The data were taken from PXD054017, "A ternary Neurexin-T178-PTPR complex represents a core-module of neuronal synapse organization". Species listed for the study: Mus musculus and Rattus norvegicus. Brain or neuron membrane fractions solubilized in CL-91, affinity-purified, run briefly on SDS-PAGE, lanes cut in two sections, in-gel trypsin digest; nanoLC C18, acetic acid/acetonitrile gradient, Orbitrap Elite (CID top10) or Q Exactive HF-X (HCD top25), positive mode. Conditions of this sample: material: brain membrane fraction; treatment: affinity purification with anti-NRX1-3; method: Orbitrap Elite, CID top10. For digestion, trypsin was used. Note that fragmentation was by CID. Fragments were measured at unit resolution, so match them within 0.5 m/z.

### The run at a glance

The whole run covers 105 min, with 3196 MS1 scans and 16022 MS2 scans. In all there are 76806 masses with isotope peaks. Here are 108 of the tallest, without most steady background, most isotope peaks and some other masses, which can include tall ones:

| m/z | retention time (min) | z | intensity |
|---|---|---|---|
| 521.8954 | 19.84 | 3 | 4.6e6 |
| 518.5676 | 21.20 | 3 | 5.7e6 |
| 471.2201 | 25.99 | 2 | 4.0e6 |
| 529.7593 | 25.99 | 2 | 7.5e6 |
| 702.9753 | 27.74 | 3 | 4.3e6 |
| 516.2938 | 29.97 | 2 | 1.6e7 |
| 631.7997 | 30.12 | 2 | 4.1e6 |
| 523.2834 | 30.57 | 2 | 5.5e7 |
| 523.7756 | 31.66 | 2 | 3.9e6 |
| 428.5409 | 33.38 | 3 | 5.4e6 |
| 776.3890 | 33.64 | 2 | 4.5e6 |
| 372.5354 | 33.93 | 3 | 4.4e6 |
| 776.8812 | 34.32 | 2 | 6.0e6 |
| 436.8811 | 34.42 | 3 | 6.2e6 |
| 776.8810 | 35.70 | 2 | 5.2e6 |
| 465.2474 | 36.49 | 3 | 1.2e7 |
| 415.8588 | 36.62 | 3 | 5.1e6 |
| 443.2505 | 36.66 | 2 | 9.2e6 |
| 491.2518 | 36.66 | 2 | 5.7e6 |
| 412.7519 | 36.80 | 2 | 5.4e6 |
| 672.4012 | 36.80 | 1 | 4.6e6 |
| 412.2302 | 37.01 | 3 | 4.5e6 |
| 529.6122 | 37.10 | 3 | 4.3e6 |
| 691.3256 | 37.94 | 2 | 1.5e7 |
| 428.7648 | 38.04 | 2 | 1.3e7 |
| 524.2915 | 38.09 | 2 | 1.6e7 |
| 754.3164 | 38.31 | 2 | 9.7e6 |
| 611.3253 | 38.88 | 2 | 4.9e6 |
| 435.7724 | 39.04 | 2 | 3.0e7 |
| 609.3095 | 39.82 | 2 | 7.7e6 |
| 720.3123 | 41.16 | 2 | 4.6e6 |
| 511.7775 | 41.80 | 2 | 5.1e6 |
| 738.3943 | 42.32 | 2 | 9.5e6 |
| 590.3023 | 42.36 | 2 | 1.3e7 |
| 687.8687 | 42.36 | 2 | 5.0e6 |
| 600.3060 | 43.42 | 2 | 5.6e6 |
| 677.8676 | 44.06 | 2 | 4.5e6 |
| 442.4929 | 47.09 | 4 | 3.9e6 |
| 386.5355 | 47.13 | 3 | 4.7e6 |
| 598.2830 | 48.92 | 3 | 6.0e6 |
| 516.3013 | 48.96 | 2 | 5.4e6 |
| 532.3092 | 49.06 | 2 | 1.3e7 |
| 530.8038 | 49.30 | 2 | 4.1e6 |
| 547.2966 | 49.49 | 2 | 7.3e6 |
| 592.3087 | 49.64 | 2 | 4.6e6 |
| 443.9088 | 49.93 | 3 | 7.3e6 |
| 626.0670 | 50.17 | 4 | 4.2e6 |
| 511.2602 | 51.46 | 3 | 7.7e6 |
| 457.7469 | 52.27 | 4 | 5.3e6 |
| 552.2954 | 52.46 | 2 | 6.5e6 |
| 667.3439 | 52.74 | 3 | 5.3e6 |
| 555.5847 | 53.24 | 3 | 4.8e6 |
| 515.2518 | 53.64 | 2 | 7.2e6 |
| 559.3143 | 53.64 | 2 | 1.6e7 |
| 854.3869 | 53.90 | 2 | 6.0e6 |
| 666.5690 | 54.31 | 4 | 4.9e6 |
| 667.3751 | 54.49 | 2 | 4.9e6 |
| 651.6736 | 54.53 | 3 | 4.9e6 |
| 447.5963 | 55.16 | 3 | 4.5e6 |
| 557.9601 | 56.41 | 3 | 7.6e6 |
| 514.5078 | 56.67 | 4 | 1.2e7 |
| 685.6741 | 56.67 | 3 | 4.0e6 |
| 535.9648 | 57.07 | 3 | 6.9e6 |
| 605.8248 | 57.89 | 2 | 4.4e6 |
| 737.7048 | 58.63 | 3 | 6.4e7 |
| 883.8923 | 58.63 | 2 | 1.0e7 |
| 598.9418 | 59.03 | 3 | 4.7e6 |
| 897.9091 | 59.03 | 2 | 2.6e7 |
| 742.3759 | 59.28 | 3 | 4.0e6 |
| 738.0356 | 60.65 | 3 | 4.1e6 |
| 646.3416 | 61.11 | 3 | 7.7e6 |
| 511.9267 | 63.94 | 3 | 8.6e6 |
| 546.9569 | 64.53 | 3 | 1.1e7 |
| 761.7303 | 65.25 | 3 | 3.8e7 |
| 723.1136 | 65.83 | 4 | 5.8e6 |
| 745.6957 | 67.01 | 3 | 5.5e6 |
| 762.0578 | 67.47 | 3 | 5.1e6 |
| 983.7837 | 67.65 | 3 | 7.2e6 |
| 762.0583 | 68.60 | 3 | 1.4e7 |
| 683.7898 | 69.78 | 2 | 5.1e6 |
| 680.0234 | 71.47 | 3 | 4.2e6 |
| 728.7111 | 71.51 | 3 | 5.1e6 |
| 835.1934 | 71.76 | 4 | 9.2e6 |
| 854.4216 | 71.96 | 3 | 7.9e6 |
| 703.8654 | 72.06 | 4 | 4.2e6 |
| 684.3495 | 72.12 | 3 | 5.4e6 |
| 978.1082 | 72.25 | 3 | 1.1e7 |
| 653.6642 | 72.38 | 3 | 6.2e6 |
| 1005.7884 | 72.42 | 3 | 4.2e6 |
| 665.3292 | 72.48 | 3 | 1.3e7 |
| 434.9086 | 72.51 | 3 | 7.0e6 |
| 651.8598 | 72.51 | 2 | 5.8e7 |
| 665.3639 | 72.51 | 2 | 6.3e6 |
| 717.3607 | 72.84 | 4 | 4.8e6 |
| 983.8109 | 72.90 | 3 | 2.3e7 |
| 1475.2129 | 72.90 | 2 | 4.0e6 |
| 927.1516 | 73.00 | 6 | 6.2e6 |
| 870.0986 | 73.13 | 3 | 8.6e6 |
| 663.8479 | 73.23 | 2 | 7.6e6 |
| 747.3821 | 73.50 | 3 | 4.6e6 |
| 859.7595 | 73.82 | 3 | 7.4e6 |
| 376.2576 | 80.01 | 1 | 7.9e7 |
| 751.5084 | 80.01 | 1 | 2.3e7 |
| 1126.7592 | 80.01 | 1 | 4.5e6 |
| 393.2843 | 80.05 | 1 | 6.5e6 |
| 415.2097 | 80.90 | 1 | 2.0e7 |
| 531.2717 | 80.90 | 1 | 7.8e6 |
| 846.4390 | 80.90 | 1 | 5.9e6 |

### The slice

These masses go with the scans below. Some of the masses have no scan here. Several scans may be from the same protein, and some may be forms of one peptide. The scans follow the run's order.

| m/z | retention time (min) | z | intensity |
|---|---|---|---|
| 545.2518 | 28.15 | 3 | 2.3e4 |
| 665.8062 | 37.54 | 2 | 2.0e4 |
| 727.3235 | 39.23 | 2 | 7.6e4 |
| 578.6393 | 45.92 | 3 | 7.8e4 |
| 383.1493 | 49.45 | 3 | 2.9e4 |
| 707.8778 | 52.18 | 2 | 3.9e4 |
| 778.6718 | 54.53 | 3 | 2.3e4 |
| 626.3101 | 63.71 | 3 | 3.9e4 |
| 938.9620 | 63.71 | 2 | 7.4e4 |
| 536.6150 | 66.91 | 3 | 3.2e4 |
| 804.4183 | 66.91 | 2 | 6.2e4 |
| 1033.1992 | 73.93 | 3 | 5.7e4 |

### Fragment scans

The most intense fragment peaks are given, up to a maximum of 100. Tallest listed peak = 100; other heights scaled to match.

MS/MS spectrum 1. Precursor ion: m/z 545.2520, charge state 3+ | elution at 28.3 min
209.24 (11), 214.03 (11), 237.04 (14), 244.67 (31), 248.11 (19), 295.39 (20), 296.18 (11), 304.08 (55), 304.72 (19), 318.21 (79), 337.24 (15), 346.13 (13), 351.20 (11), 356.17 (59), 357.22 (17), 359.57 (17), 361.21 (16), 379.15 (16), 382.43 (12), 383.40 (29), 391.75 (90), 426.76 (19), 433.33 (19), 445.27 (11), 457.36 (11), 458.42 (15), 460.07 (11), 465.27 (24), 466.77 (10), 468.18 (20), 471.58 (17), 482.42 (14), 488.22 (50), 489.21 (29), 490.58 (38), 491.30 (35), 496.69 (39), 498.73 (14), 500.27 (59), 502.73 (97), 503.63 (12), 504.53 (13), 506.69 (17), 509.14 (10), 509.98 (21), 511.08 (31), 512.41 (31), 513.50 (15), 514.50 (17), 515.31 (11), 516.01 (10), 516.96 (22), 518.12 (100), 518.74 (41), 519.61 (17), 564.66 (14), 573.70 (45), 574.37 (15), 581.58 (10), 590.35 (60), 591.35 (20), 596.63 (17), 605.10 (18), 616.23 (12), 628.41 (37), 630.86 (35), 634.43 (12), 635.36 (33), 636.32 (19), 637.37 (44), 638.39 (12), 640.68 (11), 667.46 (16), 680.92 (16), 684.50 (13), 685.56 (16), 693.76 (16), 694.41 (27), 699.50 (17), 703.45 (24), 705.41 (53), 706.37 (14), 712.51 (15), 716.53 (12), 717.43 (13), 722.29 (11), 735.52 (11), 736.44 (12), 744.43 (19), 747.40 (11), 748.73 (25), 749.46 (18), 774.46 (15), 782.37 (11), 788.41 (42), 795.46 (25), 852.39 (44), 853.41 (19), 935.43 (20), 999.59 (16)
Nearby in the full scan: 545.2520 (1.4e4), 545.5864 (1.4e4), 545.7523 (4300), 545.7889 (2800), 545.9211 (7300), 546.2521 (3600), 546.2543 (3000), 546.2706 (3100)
Fragment annotation: y2 at 248.11; y3 at 361.21; y5 at 590.35; y6 at 705.41; y7 at 852.39; y7^2 at 426.76; y8^2 at 500.27; y10^2 at 630.86; y11^2 at 699.50; b2 at 237.04; b4 at 488.22; b4^2 at 244.67; b5 at 635.36; b5^2 at 318.21; b6 at 782.37; b6^2 at 391.75; b7^2 at 465.27; b10^2 at 637.37; b11^2 at 693.76; b12^2 at 744.43; b12^3 at 496.69; b3-H2O at 356.17; b10-H2O^2 at 628.41; y9^2 or b9^2 at 573.70; b3-H2O+i at 357.22; y5+i at 591.35; y6+i at 706.37; y7+i at 853.41
Peptide call: HVHNFM(+15.99)M(+15.99)DTQLTK (confidence 99%)

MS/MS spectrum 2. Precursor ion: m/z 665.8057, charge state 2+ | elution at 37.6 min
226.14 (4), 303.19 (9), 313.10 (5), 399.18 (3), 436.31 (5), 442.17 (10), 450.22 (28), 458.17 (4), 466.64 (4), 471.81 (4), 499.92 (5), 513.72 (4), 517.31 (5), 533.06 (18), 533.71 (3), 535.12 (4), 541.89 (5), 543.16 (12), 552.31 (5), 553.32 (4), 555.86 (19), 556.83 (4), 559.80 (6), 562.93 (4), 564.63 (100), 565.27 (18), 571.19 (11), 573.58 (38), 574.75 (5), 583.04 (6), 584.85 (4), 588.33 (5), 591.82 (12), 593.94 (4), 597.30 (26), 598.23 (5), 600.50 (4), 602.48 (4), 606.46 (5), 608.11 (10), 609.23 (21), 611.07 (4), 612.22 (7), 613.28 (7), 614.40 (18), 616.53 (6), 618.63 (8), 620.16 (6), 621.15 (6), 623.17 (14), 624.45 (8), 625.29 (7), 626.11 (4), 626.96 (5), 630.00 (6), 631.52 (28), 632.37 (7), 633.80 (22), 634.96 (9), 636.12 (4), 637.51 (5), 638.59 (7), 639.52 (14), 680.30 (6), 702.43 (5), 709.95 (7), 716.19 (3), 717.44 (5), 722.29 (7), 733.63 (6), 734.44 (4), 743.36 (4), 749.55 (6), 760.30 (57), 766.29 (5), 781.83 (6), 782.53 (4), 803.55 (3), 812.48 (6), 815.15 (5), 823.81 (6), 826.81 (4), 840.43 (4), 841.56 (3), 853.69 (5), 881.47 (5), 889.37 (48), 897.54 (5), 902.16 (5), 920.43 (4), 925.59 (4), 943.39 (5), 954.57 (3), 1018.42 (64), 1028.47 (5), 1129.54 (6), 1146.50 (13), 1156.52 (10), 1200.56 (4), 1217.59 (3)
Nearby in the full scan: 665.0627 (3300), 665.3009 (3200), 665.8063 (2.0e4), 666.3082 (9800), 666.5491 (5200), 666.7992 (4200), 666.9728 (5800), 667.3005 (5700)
Fragment annotation: y2 at 303.19; y3 at 450.22; y4 at 597.30; y5 at 760.30; y6 at 889.37; y7 at 1018.42; y8 at 1146.50; y8^2 at 573.58; y9 at 1217.59; y9^2 at 609.23; b3 at 313.10; b4 at 442.17; b5 at 571.19; b7 at 881.47; b8 at 1028.47; b9 at 1156.52; y4+i at 598.23
Peptide call: IAQEEYM(+15.99)FQR (confidence 99%)

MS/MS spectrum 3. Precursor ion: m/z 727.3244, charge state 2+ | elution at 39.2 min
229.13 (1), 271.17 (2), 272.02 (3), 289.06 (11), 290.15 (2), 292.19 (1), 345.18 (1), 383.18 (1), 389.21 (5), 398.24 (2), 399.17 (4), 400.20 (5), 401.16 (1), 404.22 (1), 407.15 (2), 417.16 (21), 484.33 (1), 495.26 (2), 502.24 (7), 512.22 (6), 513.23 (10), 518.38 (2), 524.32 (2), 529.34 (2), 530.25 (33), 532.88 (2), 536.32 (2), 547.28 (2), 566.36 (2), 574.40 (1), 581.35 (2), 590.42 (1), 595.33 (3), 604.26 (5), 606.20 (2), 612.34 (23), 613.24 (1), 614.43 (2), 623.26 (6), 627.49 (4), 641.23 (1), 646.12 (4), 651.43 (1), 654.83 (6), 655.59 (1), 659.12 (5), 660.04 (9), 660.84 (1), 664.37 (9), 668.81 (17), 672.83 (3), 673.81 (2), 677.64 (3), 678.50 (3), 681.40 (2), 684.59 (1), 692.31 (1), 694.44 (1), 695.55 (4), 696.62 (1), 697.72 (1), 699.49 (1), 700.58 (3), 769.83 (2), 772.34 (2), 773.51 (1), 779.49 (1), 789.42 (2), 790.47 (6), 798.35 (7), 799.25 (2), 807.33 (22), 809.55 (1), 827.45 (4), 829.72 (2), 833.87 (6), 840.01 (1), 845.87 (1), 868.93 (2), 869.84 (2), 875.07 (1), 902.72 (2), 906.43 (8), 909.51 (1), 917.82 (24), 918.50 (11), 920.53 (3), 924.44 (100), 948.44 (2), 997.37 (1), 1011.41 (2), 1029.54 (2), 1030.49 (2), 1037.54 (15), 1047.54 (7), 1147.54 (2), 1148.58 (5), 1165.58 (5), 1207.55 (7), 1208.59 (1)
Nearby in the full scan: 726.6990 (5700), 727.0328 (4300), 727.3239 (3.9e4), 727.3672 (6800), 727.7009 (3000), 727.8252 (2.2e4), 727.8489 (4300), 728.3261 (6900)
Fragment annotation: y3 at 407.15; y5 at 664.37; y6 at 827.45; y7 at 924.44; y8 at 1037.54; y9 at 1165.58; b2 at 289.06; b3 at 417.16; b4 at 530.25; b6 at 790.47; b7 at 918.50; b8 at 1047.54; b9 at 1207.55; b10^2 at 668.81; y7-H2O at 906.43; y9-NH3 at 1148.58; b2-NH3 at 272.02; b3-H2O at 399.17; b3-NH3 at 400.20; b4-H2O at 512.22; b4-NH3 at 513.23; b10-H2O^2 at 660.04; a4 at 502.24; b3-NH3+i at 401.16; b9+i at 1208.59
Peptide call: C(+57.02)QQLPYKEC(+57.02)EV (confidence 99%)

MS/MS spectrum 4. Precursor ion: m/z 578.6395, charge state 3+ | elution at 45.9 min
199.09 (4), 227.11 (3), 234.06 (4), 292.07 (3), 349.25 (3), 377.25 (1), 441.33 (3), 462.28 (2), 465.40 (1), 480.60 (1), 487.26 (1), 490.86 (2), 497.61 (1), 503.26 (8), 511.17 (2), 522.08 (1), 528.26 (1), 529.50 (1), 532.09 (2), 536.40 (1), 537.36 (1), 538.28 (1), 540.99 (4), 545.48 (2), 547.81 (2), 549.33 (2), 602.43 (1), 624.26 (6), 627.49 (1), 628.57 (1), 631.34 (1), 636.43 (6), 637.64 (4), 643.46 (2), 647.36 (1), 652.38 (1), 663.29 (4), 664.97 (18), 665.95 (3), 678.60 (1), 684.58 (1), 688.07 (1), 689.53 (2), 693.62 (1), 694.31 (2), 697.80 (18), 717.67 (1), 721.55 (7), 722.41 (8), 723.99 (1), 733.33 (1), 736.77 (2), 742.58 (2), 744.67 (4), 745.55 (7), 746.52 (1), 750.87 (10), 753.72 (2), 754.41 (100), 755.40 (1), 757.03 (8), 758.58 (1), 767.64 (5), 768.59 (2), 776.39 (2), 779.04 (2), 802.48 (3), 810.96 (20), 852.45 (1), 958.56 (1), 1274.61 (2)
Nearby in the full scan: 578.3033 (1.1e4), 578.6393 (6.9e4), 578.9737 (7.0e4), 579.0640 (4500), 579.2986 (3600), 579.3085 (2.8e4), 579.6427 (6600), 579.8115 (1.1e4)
Fragment annotation: y2 at 234.06; y3 at 349.25; y4 at 462.28; y6 at 663.29; y7 at 776.39; y11^2 at 624.26; y12^2 at 697.80; y13^2 at 754.41; y13^3 at 503.26; y14^2 at 810.96; y14^3 at 540.99; b2 at 227.11; b13^2 at 750.87; y13-H2O^2 at 745.55; a2 at 199.09
Peptide call: ILLM(+15.99)DNNKLNSLDSK (confidence 99%)

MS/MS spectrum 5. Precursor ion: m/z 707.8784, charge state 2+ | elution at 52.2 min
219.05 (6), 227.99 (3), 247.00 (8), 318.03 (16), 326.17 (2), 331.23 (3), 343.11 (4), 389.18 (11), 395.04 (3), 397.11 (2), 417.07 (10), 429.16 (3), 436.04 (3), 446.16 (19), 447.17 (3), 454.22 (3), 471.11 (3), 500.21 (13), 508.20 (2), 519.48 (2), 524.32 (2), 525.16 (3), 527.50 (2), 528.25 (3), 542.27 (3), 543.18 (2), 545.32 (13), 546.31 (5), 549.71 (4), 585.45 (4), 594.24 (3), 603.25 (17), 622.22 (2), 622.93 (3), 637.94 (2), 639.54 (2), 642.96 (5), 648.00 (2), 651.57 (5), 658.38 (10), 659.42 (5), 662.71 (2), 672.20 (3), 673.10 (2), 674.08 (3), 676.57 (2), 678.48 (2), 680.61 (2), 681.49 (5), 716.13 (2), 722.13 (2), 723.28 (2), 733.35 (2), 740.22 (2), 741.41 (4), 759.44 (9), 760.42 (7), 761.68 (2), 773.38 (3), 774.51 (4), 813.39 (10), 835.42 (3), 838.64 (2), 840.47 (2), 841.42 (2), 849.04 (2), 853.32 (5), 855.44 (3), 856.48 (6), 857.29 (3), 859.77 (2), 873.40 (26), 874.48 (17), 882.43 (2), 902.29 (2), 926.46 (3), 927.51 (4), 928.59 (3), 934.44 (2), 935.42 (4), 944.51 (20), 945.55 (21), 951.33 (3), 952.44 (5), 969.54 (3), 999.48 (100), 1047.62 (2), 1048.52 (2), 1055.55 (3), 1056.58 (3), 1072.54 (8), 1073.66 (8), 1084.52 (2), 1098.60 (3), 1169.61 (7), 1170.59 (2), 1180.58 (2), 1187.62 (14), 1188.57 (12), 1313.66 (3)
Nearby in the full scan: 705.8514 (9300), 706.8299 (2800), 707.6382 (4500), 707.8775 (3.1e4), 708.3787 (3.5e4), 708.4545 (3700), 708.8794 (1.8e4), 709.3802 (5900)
Fragment annotation: y3 at 331.23; y4 at 446.16; y5 at 545.32; y6 at 658.38; y7 at 759.44; y8 at 873.40; y9 at 944.51; y10 at 1072.54; y11 at 1187.62; b3 at 343.11; b4 at 471.11; b5 at 542.27; b9 at 969.54; b10 at 1084.52; y4-NH3 at 429.16; y7-H2O at 741.41; y8-H2O at 855.44; y8-NH3 at 856.48; y9-H2O at 926.46; y9-NH3 at 927.51; y10-NH3 at 1055.55; b3-NH3 at 326.17; b4-NH3 at 454.22; b5-NH3 at 525.16; b7-NH3 at 740.22; b8-NH3 at 853.32; b9-NH3 at 952.44; b11-NH3 at 1180.58; y4+i at 447.17; y5+i at 546.31; y6+i at 659.42; y8-NH3+i at 857.29; y8+i at 874.48; y9-NH3+i at 928.59; y11+i at 1188.57
Peptide call: LNDQANTLVDLAK (confidence 99%)

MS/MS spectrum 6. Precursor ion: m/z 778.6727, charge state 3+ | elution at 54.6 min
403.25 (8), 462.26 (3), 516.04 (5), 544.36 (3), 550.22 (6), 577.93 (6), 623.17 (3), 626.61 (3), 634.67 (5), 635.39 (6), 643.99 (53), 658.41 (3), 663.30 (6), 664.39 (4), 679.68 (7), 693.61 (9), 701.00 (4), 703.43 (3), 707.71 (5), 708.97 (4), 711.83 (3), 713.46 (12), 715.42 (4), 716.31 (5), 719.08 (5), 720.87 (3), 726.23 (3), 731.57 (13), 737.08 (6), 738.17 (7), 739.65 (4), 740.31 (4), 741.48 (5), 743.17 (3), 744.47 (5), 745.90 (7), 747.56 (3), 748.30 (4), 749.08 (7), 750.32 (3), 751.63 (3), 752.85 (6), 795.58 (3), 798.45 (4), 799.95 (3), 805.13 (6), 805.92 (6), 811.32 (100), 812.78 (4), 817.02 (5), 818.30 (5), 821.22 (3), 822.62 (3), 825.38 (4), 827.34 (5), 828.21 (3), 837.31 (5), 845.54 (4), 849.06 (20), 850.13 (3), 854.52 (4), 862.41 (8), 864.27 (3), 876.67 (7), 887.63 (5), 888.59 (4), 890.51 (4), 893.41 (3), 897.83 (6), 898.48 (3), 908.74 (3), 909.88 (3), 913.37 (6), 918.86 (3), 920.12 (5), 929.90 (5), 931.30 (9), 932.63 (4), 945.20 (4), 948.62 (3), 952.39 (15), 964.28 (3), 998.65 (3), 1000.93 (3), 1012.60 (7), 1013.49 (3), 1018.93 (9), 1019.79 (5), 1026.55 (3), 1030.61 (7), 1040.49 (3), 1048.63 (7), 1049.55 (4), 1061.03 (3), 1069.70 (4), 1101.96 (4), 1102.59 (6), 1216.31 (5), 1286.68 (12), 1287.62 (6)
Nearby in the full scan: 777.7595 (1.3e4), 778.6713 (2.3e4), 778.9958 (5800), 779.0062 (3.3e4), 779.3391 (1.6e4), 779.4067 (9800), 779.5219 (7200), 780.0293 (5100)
Fragment annotation: y4 at 462.26; y9 at 1026.55; y11 at 1286.68; y11^2 at 643.99; y12^2 at 693.61; b7 at 862.41; b9 at 1048.63; b8-H2O at 931.30; b9+i at 1049.55; y11+i at 1287.62
Peptide call: TC(+57.02)EEQTLSVPYNDYGDSKDI (confidence 90%)

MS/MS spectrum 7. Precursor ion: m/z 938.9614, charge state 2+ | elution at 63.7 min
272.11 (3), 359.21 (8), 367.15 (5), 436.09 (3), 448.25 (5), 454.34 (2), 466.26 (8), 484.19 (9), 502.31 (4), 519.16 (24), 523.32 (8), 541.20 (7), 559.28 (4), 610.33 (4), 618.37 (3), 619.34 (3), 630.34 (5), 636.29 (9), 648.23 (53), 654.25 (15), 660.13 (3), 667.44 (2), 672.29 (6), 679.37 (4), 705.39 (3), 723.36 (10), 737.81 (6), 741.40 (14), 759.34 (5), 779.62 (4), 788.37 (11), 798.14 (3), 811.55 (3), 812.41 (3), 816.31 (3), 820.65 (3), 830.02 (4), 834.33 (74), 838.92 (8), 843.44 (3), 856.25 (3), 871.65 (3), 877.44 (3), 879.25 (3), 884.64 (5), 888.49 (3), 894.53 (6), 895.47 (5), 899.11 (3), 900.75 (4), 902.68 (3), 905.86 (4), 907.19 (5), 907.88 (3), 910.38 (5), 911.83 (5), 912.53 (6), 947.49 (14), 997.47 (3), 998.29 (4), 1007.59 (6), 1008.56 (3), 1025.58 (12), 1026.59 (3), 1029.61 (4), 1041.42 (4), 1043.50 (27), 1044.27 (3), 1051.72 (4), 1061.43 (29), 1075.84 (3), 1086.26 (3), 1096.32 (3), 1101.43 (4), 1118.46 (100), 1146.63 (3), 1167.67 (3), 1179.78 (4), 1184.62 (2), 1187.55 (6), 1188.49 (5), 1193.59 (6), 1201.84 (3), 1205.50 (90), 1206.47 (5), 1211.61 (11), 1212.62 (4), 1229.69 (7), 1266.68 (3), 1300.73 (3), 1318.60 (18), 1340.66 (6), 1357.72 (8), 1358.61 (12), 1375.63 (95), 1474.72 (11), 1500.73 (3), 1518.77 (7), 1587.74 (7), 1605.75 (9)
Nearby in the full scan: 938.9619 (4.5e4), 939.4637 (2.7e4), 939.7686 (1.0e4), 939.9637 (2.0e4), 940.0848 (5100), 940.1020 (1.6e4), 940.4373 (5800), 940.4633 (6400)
Fragment annotation: y2 at 272.11; y3 at 359.21; y4 at 519.16; y5 at 648.23; y6 at 834.33; y7 at 947.49; y8 at 1061.43; y9 at 1118.46; y10 at 1205.50; y11 at 1318.60; y12 at 1375.63; y13 at 1474.72; y13^2 at 737.81; y15^2 at 838.92; b5 at 502.31; b6 at 559.28; b7 at 672.29; b8 at 759.34; b11 at 1043.50; b12 at 1229.69; b14 at 1518.77; b15 at 1605.75; y9-NH3 at 1101.43; y10-H2O at 1187.55; b5-H2O at 484.19; b6-H2O at 541.20; b7-H2O at 654.25; b8-H2O at 741.40; b10-H2O at 912.53; b11-H2O at 1025.58; b12-H2O at 1211.61; b13-H2O at 1340.66; b14-H2O at 1500.73; b15-H2O at 1587.74; y14^2 or a9 at 788.37; b13 or y12-NH3 at 1358.61; y10+i at 1206.47
Peptide call: SLTTVGLSGNLWEC(+57.02)SPR (confidence 99%)

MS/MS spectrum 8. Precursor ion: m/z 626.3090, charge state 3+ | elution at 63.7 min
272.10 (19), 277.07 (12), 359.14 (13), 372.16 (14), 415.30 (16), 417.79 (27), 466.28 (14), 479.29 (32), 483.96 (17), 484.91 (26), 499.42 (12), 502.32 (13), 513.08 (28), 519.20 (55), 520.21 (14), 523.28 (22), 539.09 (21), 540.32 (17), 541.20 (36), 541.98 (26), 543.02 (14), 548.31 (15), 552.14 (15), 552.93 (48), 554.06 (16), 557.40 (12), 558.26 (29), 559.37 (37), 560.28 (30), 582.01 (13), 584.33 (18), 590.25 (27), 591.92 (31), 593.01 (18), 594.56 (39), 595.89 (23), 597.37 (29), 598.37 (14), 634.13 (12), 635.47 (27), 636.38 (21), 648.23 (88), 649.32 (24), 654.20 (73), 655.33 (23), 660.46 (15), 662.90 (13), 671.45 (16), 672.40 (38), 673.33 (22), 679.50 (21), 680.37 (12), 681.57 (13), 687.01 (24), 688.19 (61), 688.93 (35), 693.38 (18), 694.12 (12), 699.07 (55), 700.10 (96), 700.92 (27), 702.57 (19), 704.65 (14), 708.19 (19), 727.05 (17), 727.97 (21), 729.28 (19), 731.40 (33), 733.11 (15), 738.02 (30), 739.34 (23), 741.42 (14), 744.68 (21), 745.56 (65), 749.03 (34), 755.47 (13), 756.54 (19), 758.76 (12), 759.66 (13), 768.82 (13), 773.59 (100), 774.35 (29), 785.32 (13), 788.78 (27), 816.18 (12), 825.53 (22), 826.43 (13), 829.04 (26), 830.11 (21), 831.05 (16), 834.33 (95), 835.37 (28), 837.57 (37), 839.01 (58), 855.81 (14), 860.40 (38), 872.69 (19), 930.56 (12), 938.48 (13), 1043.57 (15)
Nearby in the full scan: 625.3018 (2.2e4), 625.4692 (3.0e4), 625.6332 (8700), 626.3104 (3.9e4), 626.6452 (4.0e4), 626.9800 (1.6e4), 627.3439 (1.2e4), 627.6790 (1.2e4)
Same neutral mass as scan 7, at another charge and at about the same time. Recurring here: that scan's b11, y2, y3, y4, y5, y6, y13^2 and y15^2.
Fragment annotation: y2 at 272.10; y3 at 359.14; y4 at 519.20; y5 at 648.23; y6 at 834.33; y12^2 at 688.19; y13^2 at 738.02; y15^2 at 839.01; b5 at 502.32; b6 at 559.37; b7 at 672.40; b10 at 930.56; b11 at 1043.57; y4+i at 520.21; y5+i at 649.32; y6+i at 835.37
Peptide call: SLTTVGLSGNLWEC(+57.02)SPR (confidence 99%)

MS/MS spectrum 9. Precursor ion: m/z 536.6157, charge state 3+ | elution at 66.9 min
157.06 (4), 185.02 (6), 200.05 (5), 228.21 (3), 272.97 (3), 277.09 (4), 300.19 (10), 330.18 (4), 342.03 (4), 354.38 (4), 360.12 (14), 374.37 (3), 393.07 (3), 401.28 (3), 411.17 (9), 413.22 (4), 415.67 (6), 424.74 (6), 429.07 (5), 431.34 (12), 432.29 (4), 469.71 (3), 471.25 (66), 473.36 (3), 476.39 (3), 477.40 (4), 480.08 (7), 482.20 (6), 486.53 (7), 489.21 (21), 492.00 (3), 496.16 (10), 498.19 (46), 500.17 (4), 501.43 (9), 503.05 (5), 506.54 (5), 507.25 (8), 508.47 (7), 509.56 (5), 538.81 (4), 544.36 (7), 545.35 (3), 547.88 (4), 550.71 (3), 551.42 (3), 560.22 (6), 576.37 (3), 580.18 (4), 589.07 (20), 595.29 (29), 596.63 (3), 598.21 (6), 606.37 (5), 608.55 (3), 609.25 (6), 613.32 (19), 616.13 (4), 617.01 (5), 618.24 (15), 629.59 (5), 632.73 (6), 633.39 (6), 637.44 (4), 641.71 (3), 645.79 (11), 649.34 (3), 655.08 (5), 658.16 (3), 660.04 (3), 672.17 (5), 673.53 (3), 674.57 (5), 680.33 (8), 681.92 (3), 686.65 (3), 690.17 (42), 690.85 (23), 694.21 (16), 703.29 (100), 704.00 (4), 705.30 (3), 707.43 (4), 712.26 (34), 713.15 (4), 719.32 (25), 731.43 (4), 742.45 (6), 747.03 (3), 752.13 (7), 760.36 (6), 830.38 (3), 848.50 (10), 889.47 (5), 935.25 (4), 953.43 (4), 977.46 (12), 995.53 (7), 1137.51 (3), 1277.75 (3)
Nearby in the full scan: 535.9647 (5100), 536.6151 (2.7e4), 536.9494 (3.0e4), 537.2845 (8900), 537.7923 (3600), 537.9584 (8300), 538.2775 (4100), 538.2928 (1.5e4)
Fragment annotation: y4 at 471.25; y5 at 618.24; y6 at 719.32; y6^2 at 360.12; y7 at 848.50; y7^2 at 424.74; y8 at 995.53; y8^2 at 498.19; y9^2 at 547.88; y12^2 at 712.26; b2 at 185.02; b3 at 300.19; b4 at 413.22; b6 at 613.32; b7 at 760.36; b8 at 889.47; b10 at 1137.51; y8-H2O at 977.46; y8-H2O^2 at 489.21; y11-H2O^2 at 645.79; y12-H2O^2 at 703.29; b6-H2O at 595.29; a2 at 157.06; b5-H2O or b9^2 at 496.16
Peptide call: AIDLTVFETM(+15.99)PNLK (confidence 99%)

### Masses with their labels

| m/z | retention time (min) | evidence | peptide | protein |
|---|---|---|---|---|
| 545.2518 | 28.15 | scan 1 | HVHNFM(+15.99)M(+15.99)DTQLTK | Kcnn2 (or a close relative) |
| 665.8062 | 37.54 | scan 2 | IAQEEYM(+15.99)FQR | Cnksr2 |
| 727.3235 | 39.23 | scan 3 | C(+57.02)QQLPYKEC(+57.02)EV | Lrrtm2 |
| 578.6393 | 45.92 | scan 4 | ILLM(+15.99)DNNKLNSLDSK | Lrrtm2 |
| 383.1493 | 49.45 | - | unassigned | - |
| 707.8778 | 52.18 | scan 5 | LNDQANTLVDLAK | Kcnn2 |
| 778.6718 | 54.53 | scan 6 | TC(+57.02)EEQTLSVPYNDYGDSKDI | Astn1 |
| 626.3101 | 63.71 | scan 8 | SLTTVGLSGNLWEC(+57.02)SPR | Lrrtm2 |
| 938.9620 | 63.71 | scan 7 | SLTTVGLSGNLWEC(+57.02)SPR | Lrrtm2 |
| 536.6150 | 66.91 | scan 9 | AIDLTVFETM(+15.99)PNLK | Lrrtm2 |
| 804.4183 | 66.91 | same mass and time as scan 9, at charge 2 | AIDLTVFETM(+15.99)PNLK | Lrrtm2 |
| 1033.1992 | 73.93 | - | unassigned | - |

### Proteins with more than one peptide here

- Scans 1 and 5: 2 peptides of Small conductance calcium-activated potassium channel protein 2 (Kcnn2, P58390). These scans cover residues 665-677 and 732-744 of its 839 residues. 1 of the peptides could also come from a close relative.
- Scans 3, 4, 7, 8 and 9: 4 peptides of Leucine-rich repeat transmembrane neuronal protein 2 (Lrrtm2, Q8BGA3). These scans cover residues 267-295, 302-318 and 505-515 of its 515 residues.